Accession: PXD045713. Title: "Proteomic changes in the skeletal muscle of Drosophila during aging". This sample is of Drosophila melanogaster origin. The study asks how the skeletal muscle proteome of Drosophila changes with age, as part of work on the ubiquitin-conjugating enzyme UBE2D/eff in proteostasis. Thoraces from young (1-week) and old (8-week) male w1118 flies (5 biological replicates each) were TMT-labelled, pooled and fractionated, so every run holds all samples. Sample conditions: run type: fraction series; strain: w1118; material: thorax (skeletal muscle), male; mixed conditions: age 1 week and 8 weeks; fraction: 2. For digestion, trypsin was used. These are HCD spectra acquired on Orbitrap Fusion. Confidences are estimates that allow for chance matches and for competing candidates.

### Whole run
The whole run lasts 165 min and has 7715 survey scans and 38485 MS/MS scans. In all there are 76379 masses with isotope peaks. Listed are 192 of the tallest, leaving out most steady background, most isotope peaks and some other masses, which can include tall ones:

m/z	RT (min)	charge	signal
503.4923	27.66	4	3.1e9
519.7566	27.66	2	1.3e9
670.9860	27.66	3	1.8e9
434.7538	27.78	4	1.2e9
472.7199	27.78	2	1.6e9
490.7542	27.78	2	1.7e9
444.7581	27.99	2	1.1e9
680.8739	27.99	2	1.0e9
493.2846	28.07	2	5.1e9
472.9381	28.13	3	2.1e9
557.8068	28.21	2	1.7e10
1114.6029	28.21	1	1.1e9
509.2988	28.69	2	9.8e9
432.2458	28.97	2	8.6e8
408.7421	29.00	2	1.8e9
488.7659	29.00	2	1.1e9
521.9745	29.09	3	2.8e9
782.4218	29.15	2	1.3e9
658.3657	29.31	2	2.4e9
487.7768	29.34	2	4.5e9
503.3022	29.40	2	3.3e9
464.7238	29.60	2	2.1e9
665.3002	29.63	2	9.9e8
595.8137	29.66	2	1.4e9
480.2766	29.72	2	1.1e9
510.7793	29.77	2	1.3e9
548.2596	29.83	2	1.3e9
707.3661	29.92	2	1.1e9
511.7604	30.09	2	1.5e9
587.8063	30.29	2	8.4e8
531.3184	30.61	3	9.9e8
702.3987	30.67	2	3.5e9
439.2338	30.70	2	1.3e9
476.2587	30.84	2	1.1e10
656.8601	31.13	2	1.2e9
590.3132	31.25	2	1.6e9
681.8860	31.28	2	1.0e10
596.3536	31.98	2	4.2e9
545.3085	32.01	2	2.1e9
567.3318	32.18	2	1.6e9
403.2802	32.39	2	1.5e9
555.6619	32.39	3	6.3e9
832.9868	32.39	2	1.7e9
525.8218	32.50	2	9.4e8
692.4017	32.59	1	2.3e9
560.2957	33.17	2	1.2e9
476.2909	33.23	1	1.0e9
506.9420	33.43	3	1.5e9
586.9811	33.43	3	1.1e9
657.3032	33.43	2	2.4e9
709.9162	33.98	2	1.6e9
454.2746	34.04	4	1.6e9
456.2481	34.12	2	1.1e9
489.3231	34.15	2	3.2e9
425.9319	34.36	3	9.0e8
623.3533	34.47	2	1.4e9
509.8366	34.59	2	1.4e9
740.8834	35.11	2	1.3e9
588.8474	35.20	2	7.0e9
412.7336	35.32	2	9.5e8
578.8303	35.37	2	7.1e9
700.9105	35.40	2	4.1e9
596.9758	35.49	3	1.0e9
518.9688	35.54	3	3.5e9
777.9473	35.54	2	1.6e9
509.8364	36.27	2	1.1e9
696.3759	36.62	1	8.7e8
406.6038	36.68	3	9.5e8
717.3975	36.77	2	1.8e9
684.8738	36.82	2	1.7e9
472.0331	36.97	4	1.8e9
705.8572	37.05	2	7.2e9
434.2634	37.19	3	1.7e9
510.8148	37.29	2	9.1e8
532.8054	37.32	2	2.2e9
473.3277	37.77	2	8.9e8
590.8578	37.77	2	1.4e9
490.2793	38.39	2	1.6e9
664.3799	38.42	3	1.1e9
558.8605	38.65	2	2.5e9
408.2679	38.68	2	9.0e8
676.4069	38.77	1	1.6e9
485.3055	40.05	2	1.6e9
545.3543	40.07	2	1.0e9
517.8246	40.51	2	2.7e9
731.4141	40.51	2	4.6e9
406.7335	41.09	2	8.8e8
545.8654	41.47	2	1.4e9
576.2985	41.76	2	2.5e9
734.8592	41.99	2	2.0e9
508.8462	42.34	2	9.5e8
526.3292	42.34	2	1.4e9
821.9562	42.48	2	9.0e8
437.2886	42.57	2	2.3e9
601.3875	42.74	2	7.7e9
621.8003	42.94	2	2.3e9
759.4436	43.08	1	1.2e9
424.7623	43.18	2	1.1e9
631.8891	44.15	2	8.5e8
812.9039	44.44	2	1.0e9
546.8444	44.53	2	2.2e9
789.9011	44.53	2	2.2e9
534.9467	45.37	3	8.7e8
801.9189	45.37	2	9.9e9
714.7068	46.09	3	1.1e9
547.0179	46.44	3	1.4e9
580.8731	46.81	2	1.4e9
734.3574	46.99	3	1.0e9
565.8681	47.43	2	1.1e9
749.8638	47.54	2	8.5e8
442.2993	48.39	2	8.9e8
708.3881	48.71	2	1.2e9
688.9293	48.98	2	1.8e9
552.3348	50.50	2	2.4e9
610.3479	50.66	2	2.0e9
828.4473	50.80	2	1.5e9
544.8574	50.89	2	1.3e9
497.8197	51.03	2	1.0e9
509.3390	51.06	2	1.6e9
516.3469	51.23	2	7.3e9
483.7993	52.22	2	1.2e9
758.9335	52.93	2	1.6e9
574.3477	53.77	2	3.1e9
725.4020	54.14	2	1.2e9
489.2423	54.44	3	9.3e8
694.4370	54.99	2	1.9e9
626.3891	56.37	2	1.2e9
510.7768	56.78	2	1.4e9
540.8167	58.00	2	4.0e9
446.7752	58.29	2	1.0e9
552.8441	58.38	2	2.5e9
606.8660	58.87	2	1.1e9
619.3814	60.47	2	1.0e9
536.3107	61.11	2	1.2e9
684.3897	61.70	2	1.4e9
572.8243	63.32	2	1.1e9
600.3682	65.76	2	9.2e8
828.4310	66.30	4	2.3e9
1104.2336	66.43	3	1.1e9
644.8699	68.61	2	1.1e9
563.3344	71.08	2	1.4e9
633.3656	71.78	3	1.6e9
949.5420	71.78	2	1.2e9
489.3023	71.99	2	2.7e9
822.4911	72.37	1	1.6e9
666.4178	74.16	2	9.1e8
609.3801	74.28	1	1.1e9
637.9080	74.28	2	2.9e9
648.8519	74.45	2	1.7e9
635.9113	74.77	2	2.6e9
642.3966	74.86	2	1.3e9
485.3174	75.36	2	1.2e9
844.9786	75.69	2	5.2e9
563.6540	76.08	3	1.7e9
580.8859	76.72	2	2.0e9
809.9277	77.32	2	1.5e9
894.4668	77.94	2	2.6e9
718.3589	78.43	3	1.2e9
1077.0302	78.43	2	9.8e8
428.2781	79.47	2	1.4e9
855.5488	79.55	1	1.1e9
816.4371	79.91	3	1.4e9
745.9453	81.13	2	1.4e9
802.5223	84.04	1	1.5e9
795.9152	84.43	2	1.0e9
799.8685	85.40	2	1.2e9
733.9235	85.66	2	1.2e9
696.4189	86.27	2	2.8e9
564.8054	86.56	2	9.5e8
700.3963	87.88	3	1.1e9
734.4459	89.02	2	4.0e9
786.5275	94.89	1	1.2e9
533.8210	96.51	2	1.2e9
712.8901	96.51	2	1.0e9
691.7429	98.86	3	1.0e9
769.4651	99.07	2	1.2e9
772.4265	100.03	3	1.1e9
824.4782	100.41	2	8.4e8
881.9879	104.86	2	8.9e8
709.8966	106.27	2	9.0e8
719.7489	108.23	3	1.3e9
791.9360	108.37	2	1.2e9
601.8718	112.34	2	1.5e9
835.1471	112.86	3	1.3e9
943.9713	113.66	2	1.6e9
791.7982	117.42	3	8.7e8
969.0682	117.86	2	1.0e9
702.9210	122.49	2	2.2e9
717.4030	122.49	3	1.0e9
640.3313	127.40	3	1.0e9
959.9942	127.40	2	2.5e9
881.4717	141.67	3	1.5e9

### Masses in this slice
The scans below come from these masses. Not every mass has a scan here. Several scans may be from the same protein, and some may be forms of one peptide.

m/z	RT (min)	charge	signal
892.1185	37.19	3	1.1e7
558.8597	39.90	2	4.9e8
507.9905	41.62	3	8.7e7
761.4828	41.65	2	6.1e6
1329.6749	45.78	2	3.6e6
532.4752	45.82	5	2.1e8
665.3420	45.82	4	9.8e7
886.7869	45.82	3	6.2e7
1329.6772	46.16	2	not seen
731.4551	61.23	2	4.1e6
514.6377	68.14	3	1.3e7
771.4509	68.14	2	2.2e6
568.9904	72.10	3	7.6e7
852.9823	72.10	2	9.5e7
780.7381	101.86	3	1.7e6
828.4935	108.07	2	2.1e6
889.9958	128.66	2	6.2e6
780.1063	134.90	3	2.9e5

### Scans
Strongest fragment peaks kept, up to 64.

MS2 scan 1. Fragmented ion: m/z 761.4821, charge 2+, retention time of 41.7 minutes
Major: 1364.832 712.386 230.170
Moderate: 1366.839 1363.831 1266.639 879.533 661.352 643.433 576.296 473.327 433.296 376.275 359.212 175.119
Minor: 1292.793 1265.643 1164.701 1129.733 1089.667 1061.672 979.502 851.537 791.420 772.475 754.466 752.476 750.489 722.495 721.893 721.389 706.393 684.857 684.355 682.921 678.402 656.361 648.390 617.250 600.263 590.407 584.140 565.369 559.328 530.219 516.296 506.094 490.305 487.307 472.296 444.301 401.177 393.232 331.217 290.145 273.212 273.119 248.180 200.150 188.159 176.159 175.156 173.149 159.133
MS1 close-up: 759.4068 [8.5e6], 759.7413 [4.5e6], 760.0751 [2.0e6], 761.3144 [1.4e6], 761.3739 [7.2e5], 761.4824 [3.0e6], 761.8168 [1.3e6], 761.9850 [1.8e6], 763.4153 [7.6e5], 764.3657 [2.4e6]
Top candidate: [TMT6plex]-YK[TMT6plex]EPLGK[TMT6plex], 98%
Source protein: aldehyde dehydrogenase (NAD(+)) (Aldh7A1, Q8SXQ1)
Fragment assignments: whole tag 230.170 | y1 376.275 | b1 393.232 | y2 433.296 | y6++ 565.369 | y4 643.433 | a2 722.495 | b2 750.489 | p-H2O++ 752.476 | y5-H2O 754.466 | y5 772.475 | a3 851.537 | b3 879.533 | a5 1061.672 | b5 1089.667 | y6 1129.733

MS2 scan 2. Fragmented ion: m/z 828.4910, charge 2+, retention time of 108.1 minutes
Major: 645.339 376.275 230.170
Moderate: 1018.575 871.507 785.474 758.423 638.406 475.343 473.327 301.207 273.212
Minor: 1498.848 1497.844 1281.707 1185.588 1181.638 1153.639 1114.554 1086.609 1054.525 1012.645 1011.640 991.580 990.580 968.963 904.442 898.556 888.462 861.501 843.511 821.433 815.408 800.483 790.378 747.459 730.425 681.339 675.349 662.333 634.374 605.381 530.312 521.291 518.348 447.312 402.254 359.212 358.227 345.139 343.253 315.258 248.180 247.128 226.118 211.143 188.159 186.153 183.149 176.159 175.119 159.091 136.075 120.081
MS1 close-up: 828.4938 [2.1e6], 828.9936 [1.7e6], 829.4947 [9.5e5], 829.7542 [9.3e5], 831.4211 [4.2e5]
Top candidate: [TMT6plex]-ATQDLLFYVK[TMT6plex], 99%
Source protein: Serine/threonine-protein kinase mTor (mTor, Q9VK45)
Fragment assignments: Imm-F 120.081 | Imm-Y 136.075 | whole tag 230.170 | a1 273.212 | b1 301.207 | internal-TQD 345.139 | y1 376.275 | b2 402.254 | y2 475.343 | b3 530.312 | y3 638.406 | b4 645.339 | a5 730.425 | b5 758.423 | y4 785.474 | a6 843.511 | b6 871.507 | y5 898.556 | a7 990.580 | a7 isotope 991.580 | y6 1011.640 | y6 isotope 1012.645 | b7 1018.575 | a8 1153.639 | b8 1181.638

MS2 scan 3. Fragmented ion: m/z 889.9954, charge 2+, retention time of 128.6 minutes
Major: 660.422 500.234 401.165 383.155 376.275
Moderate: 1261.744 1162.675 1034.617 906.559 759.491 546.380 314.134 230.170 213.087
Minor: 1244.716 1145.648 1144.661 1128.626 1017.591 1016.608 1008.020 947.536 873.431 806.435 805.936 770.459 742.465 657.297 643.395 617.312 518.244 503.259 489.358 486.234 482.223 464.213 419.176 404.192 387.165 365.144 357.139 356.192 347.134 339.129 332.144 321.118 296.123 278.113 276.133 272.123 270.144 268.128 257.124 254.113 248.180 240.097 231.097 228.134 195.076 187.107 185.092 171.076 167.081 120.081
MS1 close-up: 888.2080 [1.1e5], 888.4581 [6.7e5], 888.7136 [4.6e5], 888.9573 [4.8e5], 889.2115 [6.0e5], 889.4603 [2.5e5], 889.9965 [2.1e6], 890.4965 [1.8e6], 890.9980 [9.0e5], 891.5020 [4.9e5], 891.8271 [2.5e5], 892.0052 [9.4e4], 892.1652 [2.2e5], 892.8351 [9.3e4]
Top candidate: [Acetyl]-STTSVVQQFVNGLK[TMT6plex], 99%
Source protein: Serine/threonine-protein kinase mTor (mTor, Q9VK45)
Fragment assignments: Imm-F 120.081 | internal-SV 187.107 | b2-H2O 213.087 | internal-VQ 228.134 | whole tag 230.170 | b2 231.097 | internal-QQ 257.124 | internal-QF 276.133 | b3-H2O 314.134 | b3 332.144 | internal-VQQ 356.192 | y1 376.275 | b4-H2O 401.165 | internal-QQF 404.192 | b4 419.176 | y2 489.358 | b5-H2O 500.234 | internal-VQQF 503.259 | b5 518.244 | y3 546.380 | b6 617.312 | y4-NH3 643.395 | y4 660.422 | y5-NH3 742.465 | y5 759.491 | b8 873.431 | y6 906.559 | y7-NH3 1017.591 | y7 1034.617 | y8-NH3 1145.648 | y8 1162.675 | y9-NH3 1244.716 | y9 1261.744

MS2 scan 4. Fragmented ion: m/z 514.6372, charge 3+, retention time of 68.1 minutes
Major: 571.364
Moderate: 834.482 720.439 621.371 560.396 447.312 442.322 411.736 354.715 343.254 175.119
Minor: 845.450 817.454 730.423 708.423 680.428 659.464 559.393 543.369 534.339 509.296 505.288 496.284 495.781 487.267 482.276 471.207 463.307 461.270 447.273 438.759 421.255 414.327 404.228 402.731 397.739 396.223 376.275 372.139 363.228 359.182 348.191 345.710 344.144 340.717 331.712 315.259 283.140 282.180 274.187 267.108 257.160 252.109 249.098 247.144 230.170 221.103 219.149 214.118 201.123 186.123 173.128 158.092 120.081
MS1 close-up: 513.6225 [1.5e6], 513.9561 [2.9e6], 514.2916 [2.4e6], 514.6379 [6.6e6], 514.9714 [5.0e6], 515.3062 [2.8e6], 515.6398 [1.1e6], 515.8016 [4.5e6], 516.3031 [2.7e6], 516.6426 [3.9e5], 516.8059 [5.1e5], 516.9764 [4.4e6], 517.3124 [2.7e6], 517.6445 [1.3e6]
Top candidate: [TMT6plex]-LVEHNVSIFVR, 99%
Source protein: ATP-citrate synthase (Q6AWP8)
Fragment assignments: Imm-F 120.081 | y1-NH3 158.092 | internal-SI-CO 173.128 | y1 175.119 | internal-NV-CO 186.123 | internal-SI 201.123 | internal-NV 214.118 | internal-FV-CO 219.149 | whole tag 230.170 | internal-FV 247.144 | internal-EH-H2O 249.098 | internal-HN 252.109 | y2-NH3 257.160 | internal-EH 267.108 | y2 274.187 | a1 315.259 | b1 343.254 | b4-H2O++ 345.710 | internal-SIF 348.191 | b4++ 354.715 | b5-H2O++ 402.731 | y3-NH3 404.228 | b5++ 411.736 | a2 414.327 | y3 421.255 | b2 442.322 | b6++ 461.270 | b7-H2O++ 495.781 | b7-H2O++ isotope 496.284 | y4 534.339 | a3 543.369 | b3 571.364 | y5 621.371 | a4 680.428 | b4 708.423 | y6 720.439 | y7-NH3 817.454 | y7 834.482

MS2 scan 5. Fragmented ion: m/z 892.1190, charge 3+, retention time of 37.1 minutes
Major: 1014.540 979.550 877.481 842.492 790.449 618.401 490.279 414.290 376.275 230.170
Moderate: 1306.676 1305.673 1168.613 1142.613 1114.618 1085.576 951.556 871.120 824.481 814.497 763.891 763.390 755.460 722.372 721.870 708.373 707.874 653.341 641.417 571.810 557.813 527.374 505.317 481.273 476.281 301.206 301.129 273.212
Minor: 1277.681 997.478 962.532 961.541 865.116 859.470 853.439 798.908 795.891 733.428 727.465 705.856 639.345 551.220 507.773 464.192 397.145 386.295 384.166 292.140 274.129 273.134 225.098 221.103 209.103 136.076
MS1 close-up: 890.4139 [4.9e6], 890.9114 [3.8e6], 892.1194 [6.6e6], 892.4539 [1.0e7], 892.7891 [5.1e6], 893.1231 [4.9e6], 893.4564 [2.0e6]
Top candidate: [TMT6plex]-ALLNNSHYYHM[Oxidation]AHSGDLEK[TMT6plex], 99%
Source protein: Dihydrolipoyl dehydrogenase (Dld, Q9VVL7)
Fragment assignments: Imm-Y 136.076 | internal-AH 209.103 | internal-SH 225.098 | whole tag 230.170 | internal-HY-CO 273.134 | a1 273.212 | internal-HY 301.129 | b1 301.206 | y1 376.275 | a2 386.295 | internal-HSGD 397.145 | b2 414.290 | internal-HYY 464.192 | b7-H2O++ 481.273 | b7++ 490.279 | y2 505.317 | y7++ 507.773 | b3 527.374 | internal-SHYY 551.220 | b8++ 571.810 | y3 618.401 | b4 641.417 | b9++ 653.341 | b10++ 721.870 | b10++ isotope 722.372 | a5 727.465 | y4 733.428 | b5 755.460 | y5 790.449 | a6 814.497 | b6-H2O 824.481 | b6 842.492 | y6-H2O 859.470 | y6 877.481 | a7 951.556 | b7-H2O 961.541 | b7-NH3 962.532 | b7 979.550 | y7 1014.540 | y8 1085.576 | a8 1114.618 | b8 1142.613 | y9-CH4SO 1168.613 | a9 1277.681 | b9 1305.673 | b9 isotope 1306.676

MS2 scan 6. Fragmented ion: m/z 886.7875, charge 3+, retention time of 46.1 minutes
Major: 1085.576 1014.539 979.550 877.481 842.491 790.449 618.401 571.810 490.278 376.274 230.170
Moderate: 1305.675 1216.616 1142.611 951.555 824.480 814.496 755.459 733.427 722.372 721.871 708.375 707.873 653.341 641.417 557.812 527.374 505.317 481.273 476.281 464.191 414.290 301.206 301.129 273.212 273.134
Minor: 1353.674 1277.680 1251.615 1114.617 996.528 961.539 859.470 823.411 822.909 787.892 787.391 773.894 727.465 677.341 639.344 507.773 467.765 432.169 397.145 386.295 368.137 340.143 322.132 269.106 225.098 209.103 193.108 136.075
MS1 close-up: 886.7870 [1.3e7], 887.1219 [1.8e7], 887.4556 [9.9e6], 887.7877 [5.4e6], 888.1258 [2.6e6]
Against scan 5, the neutral mass is about 15.99 Da lighter. Recurring here: scan 5's y2, y3, y4, y5, y6, y7, y7++ and y8.
Top candidate: [TMT6plex]-ALLNNSHYYHMAHSGDLEK[TMT6plex], 99%
Source protein: Dihydrolipoyl dehydrogenase (Dld, Q9VVL7)
Fragment assignments: Imm-Y 136.075 | internal-AH 209.103 | internal-SH 225.098 | whole tag 230.170 | internal-HM 269.106 | internal-HY-CO 273.134 | a1 273.212 | internal-HY 301.129 | b1 301.206 | internal-HMA 340.143 | y1 376.274 | a2 386.295 | internal-HSGD 397.145 | b2 414.290 | internal-YHM 432.169 | internal-HYY 464.191 | b7-H2O++ 481.273 | b7++ 490.278 | y2 505.317 | y7++ 507.773 | b3 527.374 | b8++ 571.810 | y3 618.401 | b4 641.417 | b9++ 653.341 | y10++ 677.341 | b10++ 721.871 | b10++ isotope 722.372 | a5 727.465 | y4 733.427 | b5 755.459 | b11++ 787.391 | b11++ isotope 787.892 | y5 790.449 | a6 814.496 | b12++ 822.909 | b12++ isotope 823.411 | b6-H2O 824.480 | b6 842.491 | y6-H2O 859.470 | y6 877.481 | a7 951.555 | b7-H2O 961.539 | b7 979.550 | y7-H2O 996.528 | y7 1014.539 | y8 1085.576 | a8 1114.617 | b8 1142.611 | y9 1216.616 | a9 1277.680 | b9 1305.675 | y10 1353.674

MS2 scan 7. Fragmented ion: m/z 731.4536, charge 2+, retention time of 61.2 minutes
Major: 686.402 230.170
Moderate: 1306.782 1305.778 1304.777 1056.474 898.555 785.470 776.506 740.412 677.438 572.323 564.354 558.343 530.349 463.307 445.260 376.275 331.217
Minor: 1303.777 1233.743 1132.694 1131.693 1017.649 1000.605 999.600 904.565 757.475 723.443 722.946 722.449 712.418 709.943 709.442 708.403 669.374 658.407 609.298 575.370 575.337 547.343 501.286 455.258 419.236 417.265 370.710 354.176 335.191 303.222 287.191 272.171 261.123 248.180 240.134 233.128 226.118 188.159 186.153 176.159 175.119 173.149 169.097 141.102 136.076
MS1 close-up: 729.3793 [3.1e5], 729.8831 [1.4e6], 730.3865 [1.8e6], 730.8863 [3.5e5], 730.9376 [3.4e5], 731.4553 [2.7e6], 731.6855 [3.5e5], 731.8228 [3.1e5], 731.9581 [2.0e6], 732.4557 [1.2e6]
Top candidate: [TMT6plex]-TNLQVITSK[TMT6plex], 99%
Source protein: Serine/threonine-protein kinase mTor (mTor, Q9VK45)
Fragment assignments: whole tag 230.170 | a1 303.222 | b1 331.217 | y1 376.275 | a2 417.265 | b2 445.260 | internal-NLQV 455.258 | y2 463.307 | a3 530.349 | b3 558.343 | y3 564.354 | a4 658.407 | b4-NH3 669.374 | y4 677.438 | b4 686.402 | p-H2O++ 722.449 | p-NH3++ 722.946 | p-NH3++ isotope 723.443 | a5 757.475 | y5 776.506 | b5 785.470 | b6 898.555 | y6 904.565 | b7 999.600 | b7 isotope 1000.605 | y7 1017.649 | y8 1131.693 | y8 isotope 1132.694

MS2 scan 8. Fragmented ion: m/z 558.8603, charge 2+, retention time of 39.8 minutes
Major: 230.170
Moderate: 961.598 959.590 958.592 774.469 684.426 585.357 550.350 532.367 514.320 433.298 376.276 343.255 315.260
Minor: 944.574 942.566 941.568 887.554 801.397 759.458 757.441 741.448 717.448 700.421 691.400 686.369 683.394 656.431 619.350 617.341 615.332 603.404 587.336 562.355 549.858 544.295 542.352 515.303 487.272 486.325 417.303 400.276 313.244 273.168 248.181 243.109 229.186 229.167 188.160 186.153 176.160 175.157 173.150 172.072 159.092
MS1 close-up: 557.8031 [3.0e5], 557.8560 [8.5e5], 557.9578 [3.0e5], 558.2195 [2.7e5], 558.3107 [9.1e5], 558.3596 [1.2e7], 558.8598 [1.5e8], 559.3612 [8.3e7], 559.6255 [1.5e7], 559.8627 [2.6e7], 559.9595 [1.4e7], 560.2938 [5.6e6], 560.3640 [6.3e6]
Top candidate: [TMT6plex]-IGNAVGK[TMT6plex], 99%
Source protein: ATP-citrate synthase (Q6AWP8)
Fragment assignments: internal-GN 172.072 | whole tag 230.170 | internal-GNA 243.109 | a1 315.260 | b1 343.255 | y1 376.276 | b2 400.276 | y2 433.298 | a3 486.325 | b3 514.320 | y3 532.367 | p-H2O++ 549.858 | p-NH3++ 550.350 | b4 585.357 | y4 603.404 | a5 656.431 | b5 684.426 | y5-NH3 700.421 | y5 717.448 | b6 741.448 | y6-NH3 757.441 | y6 774.469

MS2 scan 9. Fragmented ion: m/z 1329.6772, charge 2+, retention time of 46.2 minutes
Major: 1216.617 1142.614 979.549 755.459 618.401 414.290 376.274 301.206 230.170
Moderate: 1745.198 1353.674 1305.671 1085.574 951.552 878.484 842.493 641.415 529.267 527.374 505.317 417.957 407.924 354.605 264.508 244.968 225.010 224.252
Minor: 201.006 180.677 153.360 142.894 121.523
Same neutral mass as scan 6, in a different charge state and at about the same time. Recurring here: scan 6's b8, b9, y1, y2, y3, y8, y9 and y10.
Top candidate: [TMT6plex]-ALLNNSHYYHMAHSGDLEK[TMT6plex], 99%
Source protein: Dihydrolipoyl dehydrogenase (Dld, Q9VVL7)
Fragment assignments: whole tag 230.170 | b1 301.206 | y1 376.274 | b2 414.290 | y2 505.317 | b3 527.374 | y3 618.401 | b4 641.415 | b5 755.459 | b6 842.493 | a7 951.552 | b7 979.549 | y8 1085.574 | b8 1142.614 | y9 1216.617 | b9 1305.671 | y10 1353.674

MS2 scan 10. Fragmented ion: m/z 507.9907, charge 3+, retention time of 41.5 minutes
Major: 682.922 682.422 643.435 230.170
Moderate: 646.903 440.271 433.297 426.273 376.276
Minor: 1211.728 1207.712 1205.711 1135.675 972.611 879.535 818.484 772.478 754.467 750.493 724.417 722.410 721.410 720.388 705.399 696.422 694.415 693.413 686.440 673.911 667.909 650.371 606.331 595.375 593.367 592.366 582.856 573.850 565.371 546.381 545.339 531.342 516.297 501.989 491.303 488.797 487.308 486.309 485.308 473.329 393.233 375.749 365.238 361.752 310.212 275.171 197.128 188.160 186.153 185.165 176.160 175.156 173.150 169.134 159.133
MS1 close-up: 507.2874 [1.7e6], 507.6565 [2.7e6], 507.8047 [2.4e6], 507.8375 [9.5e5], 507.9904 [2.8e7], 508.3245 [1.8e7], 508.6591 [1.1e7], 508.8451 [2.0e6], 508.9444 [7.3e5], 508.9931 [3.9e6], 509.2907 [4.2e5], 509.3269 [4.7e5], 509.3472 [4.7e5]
Same neutral mass as scan 1, at another charge and at about the same time. Recurring here: scan 1's b1, b2, b3, y1, y2, y4, y5 and y6++.
Top candidate: [TMT6plex]-YK[TMT6plex]EPLGK[TMT6plex], 99%
Source protein: aldehyde dehydrogenase (NAD(+)) (Aldh7A1, Q8SXQ1)
Fragment assignments: whole tag 230.170 | a1 365.238 | b2++ 375.749 | y1 376.276 | b1 393.233 | y2 433.297 | b3++ 440.271 | b4++ 488.797 | p-H2O+++ 501.989 | b5++ 545.339 | y3 546.381 | y6++ 565.371 | b6++ 573.850 | y4 643.435 | b2 750.493 | y5-H2O 754.467 | y5 772.478 | b3 879.535

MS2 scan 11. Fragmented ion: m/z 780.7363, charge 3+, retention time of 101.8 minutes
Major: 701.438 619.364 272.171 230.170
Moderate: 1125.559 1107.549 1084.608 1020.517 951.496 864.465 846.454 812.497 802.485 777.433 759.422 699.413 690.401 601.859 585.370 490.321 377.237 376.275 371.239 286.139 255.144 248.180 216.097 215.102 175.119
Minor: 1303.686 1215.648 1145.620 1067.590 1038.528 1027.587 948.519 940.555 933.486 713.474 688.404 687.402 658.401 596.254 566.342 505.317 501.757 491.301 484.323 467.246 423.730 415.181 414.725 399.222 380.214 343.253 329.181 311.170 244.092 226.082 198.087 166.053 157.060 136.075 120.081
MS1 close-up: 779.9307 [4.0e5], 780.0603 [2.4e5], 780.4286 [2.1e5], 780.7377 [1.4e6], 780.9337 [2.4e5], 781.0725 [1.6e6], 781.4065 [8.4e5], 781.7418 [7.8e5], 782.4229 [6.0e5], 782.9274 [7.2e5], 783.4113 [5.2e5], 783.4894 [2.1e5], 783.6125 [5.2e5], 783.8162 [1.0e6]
Top candidate: [TMT6plex]-FLEASSSSSMGSQLNTLVPR, 99%
Source protein: Serine/threonine-protein kinase mTor (mTor, Q9VK45)
Fragment assignments: Imm-F 120.081 | y1 175.119 | internal-SQ-H2O 198.087 | internal-SQ 216.097 | whole tag 230.170 | y2-NH3 255.144 | y2 272.171 | internal-SQL-H2O 311.170 | internal-SQL 329.181 | y3 371.239 | b1 377.237 | y4 484.323 | b2 490.321 | y5 585.370 | b3 619.364 | b4 690.401 | y6 699.413 | b5-H2O 759.422 | b5 777.433 | y7 812.497 | b6-H2O 846.454 | b6 864.465 | b7-H2O 933.486 | y8 940.555 | b7 951.496 | b8-H2O 1020.517 | y9 1027.587 | b8 1038.528 | y10-NH3 1067.590 | y10 1084.608 | b9-H2O 1107.549 | b9 1125.559 | y11 1215.648

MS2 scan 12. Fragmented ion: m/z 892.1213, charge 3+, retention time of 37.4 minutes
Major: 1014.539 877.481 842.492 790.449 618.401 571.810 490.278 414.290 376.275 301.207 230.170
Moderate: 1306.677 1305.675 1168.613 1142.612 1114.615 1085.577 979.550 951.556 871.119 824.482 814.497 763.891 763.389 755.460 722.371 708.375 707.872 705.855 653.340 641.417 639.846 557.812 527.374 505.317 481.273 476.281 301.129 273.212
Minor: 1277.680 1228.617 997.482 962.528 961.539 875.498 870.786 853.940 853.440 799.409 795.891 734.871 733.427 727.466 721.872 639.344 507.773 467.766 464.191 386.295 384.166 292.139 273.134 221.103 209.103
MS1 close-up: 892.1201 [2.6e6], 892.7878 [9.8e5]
The same precursor as scan 5 and at about the same time. The peaks in common include scan 5's y2, y3, y4, y5, y6, y7, y7++ and y8.
Top candidate: [TMT6plex]-ALLNNSHYYHM[Oxidation]AHSGDLEK[TMT6plex], 99%
Source protein: Dihydrolipoyl dehydrogenase (Dld, Q9VVL7)
Fragment assignments: internal-AH 209.103 | whole tag 230.170 | internal-HY-CO 273.134 | a1 273.212 | internal-HY 301.129 | b1 301.207 | y1 376.275 | a2 386.295 | b2 414.290 | internal-HYY 464.191 | b7-H2O++ 481.273 | b7++ 490.278 | y2 505.317 | y7++ 507.773 | b3 527.374 | b8++ 571.810 | y3 618.401 | b4 641.417 | b9++ 653.340 | b10++ 721.872 | b10++ isotope 722.371 | a5 727.466 | y4 733.427 | b5 755.460 | y5 790.449 | a6 814.497 | b6-H2O 824.482 | b6 842.492 | p-CH4SO+++ 870.786 | p-CH4SO+++ isotope 871.119 | y6 877.481 | a7 951.556 | b7-H2O 961.539 | b7-NH3 962.528 | b7 979.550 | y7 1014.539 | y8 1085.577 | a8 1114.615 | b8 1142.612 | y9-CH4SO 1168.613 | a9 1277.680 | b9 1305.675 | b9 isotope 1306.677

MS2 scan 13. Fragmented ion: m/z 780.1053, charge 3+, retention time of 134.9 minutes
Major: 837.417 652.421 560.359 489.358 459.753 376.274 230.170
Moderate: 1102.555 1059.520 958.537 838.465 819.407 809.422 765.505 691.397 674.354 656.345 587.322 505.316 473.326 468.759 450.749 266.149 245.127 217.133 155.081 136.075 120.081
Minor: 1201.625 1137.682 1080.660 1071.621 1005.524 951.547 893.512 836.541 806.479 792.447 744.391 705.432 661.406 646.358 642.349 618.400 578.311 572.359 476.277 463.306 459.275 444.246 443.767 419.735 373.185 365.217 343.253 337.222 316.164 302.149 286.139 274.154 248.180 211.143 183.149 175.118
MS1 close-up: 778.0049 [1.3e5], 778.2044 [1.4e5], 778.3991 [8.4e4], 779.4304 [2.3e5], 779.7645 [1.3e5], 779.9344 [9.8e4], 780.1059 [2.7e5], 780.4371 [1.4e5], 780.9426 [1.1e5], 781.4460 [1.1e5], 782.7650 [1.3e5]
Top candidate: [TMT6plex]-EVESYPPAVGPFALYLK[TMT6plex], 99%
Source protein: SD02261p (Trpml, Q9VW35)
Fragment assignments: Imm-F 120.081 | Imm-Y 136.075 | whole tag 230.170 | internal-PPA 266.149 | internal-GPF 302.149 | internal-PFA 316.164 | internal-PPAV 365.217 | internal-GPFA 373.185 | y1 376.274 | y2 489.358 | b3 587.322 | a4 646.358 | y3 652.421 | b4-H2O 656.345 | b4 674.354 | y4 765.505 | a5 809.422 | b5-H2O 819.407 | y5 836.541 | b5 837.417 | y7 1080.660 | b8 1102.555 | y8 1137.682 | b9 1201.625

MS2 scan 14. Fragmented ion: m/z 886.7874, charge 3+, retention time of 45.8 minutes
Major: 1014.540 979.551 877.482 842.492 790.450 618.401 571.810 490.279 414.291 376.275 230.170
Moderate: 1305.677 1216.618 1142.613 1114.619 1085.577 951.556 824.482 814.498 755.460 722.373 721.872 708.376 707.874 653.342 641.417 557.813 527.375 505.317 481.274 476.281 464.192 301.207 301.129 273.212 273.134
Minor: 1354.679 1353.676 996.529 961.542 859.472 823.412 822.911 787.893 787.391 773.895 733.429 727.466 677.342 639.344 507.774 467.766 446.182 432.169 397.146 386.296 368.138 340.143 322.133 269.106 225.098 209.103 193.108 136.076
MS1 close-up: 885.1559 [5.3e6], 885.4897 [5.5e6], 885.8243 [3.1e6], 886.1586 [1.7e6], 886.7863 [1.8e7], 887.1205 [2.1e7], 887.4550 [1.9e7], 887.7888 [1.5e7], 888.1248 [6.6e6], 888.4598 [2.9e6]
The same precursor as scan 6 and at about the same time. Shared peaks include scan 6's y5, y6, y7, y7++, y8, y9, y10 and y10++.
Top candidate: [TMT6plex]-ALLNNSHYYHMAHSGDLEK[TMT6plex], 99%
Source protein: Dihydrolipoyl dehydrogenase (Dld, Q9VVL7)
Fragment assignments: Imm-Y 136.076 | internal-AH 209.103 | internal-SH 225.098 | whole tag 230.170 | internal-HM 269.106 | internal-HY-CO 273.134 | a1 273.212 | internal-HY 301.129 | b1 301.207 | internal-HMA 340.143 | y1 376.275 | a2 386.296 | internal-HSGD 397.146 | b2 414.291 | internal-YHM 432.169 | internal-HYY 464.192 | b7-H2O++ 481.274 | b7++ 490.279 | y2 505.317 | y7++ 507.774 | b3 527.375 | b8++ 571.810 | y3 618.401 | b4 641.417 | b9++ 653.342 | y10++ 677.342 | b10++ 721.872 | b10++ isotope 722.373 | a5 727.466 | y4 733.429 | b5 755.460 | b11++ 787.391 | b11++ isotope 787.893 | y5 790.450 | a6 814.498 | b12++ 822.911 | b12++ isotope 823.412 | b6-H2O 824.482 | b6 842.492 | y6-H2O 859.472 | y6 877.482 | a7 951.556 | b7-H2O 961.542 | b7 979.551 | y7-H2O 996.529 | y7 1014.540 | y8 1085.577 | a8 1114.619 | b8 1142.613 | y9 1216.618 | b9 1305.677 | y10 1353.676 | y10 isotope 1354.679

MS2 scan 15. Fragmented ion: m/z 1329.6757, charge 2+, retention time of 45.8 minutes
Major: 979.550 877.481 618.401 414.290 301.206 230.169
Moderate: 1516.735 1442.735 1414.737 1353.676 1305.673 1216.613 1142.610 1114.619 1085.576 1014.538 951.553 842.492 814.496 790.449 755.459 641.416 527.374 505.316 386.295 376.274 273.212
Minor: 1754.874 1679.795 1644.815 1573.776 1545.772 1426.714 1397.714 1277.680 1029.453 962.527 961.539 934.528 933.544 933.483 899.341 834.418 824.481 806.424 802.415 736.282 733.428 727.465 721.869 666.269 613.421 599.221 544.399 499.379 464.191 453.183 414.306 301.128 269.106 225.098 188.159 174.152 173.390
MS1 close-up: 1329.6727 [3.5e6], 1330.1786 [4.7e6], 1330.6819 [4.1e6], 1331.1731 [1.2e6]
Same precursor as scan 9 and at about the same time. The peaks in common include that scan's b8, b9, y1, y2, y3, y8, y9 and y10.
Top candidate: [TMT6plex]-ALLNNSHYYHMAHSGDLEK[TMT6plex], 99%
Source protein: Dihydrolipoyl dehydrogenase (Dld, Q9VVL7)
Fragment assignments: internal-SH 225.098 | whole tag 230.169 | internal-HM 269.106 | a1 273.212 | internal-HY 301.128 | b1 301.206 | y1 376.274 | a2 386.295 | b2 414.290 | internal-NNSH 453.183 | internal-HYY 464.191 | a3 499.379 | y2 505.316 | b3 527.374 | a4 613.421 | y3 618.401 | b4 641.416 | b10++ 721.869 | a5 727.465 | y4 733.428 | b5 755.459 | y5 790.449 | a6 814.496 | b6-H2O 824.481 | b6 842.492 | y6 877.481 | a7 951.553 | b7-H2O 961.539 | b7-NH3 962.527 | b7 979.550 | y7 1014.538 | y8 1085.576 | a8 1114.619 | b8 1142.610 | y9 1216.613 | a9 1277.680 | b9 1305.673 | y10 1353.676 | a10 1414.737 | b10 1442.735 | y11 1516.735 | a11 1545.772 | b11 1573.776 | b12 1644.815 | y12 1679.795

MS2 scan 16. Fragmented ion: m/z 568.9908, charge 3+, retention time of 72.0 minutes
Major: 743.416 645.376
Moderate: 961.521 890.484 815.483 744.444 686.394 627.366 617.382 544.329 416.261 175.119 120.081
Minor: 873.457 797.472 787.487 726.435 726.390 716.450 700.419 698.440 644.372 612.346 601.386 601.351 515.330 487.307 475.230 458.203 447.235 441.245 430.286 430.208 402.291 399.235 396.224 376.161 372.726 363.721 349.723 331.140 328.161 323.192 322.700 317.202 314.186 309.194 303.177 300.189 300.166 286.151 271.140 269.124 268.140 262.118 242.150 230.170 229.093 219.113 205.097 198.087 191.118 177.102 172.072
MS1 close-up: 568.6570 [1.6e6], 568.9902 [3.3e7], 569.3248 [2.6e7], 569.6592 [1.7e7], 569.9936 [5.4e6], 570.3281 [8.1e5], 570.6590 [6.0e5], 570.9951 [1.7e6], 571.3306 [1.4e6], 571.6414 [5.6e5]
Top candidate: [TMT6plex]-SLGGTVAFGGNVIQR, 99%
Source protein: aldehyde dehydrogenase (NAD(+)) (Aldh7A1, Q8SXQ1)
Fragment assignments: Imm-F 120.081 | internal-GN 172.072 | y1 175.119 | internal-FG-CO 177.102 | internal-AF-CO 191.118 | internal-FG 205.097 | internal-AF 219.113 | internal-GGN 229.093 | whole tag 230.170 | internal-IQ 242.150 | internal-FGG 262.118 | internal-GNV 271.140 | y2-NH3 286.151 | y2 303.177 | b1 317.202 | internal-GGNV 328.161 | internal-FGGN 376.161 | y3-NH3 399.235 | a2 402.291 | y3 416.261 | b2 430.286 | b3 487.307 | y4 515.330 | b4 544.329 | y5-NH3 612.346 | a5 617.382 | b5-H2O 627.366 | b5 645.376 | y6 686.394 | a6 716.450 | y7-NH3 726.390 | b6-H2O 726.435 | y7 743.416 | b6 744.444 | a7 787.487 | b7-H2O 797.472 | b7 815.483 | y8-NH3 873.457 | y8 890.484 | y9 961.521

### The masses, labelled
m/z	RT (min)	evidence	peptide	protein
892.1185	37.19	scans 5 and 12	[TMT6plex]-ALLNNSHYYHM[Oxidation]AHSGDLEK[TMT6plex]	Dld
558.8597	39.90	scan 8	[TMT6plex]-IGNAVGK[TMT6plex]	ATP-citrate synthase (Q6AWP8)
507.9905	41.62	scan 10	[TMT6plex]-YK[TMT6plex]EPLGK[TMT6plex]	Aldh7A1
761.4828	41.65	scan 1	[TMT6plex]-YK[TMT6plex]EPLGK[TMT6plex]	Aldh7A1
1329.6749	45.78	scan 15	[TMT6plex]-ALLNNSHYYHMAHSGDLEK[TMT6plex]	Dld
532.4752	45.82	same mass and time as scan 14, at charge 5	[TMT6plex]-ALLNNSHYYHMAHSGDLEK[TMT6plex]	Dld
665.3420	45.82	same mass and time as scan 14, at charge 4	[TMT6plex]-ALLNNSHYYHMAHSGDLEK[TMT6plex]	Dld
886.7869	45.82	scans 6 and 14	[TMT6plex]-ALLNNSHYYHMAHSGDLEK[TMT6plex]	Dld
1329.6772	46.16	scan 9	[TMT6plex]-ALLNNSHYYHMAHSGDLEK[TMT6plex]	Dld
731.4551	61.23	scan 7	[TMT6plex]-TNLQVITSK[TMT6plex]	mTor
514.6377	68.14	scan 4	[TMT6plex]-LVEHNVSIFVR	ATP-citrate synthase (Q6AWP8)
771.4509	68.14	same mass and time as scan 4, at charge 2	[TMT6plex]-LVEHNVSIFVR	ATP-citrate synthase (Q6AWP8)
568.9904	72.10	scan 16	[TMT6plex]-SLGGTVAFGGNVIQR	Aldh7A1
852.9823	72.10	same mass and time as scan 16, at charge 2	[TMT6plex]-SLGGTVAFGGNVIQR	Aldh7A1
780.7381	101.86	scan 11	[TMT6plex]-FLEASSSSSMGSQLNTLVPR	mTor
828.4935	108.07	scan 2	[TMT6plex]-ATQDLLFYVK[TMT6plex]	mTor
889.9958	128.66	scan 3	[Acetyl]-STTSVVQQFVNGLK[TMT6plex]	mTor
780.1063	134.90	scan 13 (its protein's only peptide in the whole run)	[TMT6plex]-EVESYPPAVGPFALYLK[TMT6plex]	Trpml (rests on one peptide)

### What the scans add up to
- Scans 1, 10 and 16: 2 peptides of aldehyde dehydrogenase (NAD(+)) (Aldh7A1, Q8SXQ1). These scans cover residues 122-128 and 389-403 of its 540 residues.
- Scans 2, 3, 7 and 11: 4 peptides of Serine/threonine-protein kinase mTor (mTor, Q9VK45). These scans cover residues 2-15, 25-34, 289-308 and 2079-2087 of its 2470 residues.
- Scans 4 and 8: 2 peptides of ATP-citrate synthase (Q6AWP8). These scans cover residues 95-101 and 370-380 of its 1112 residues.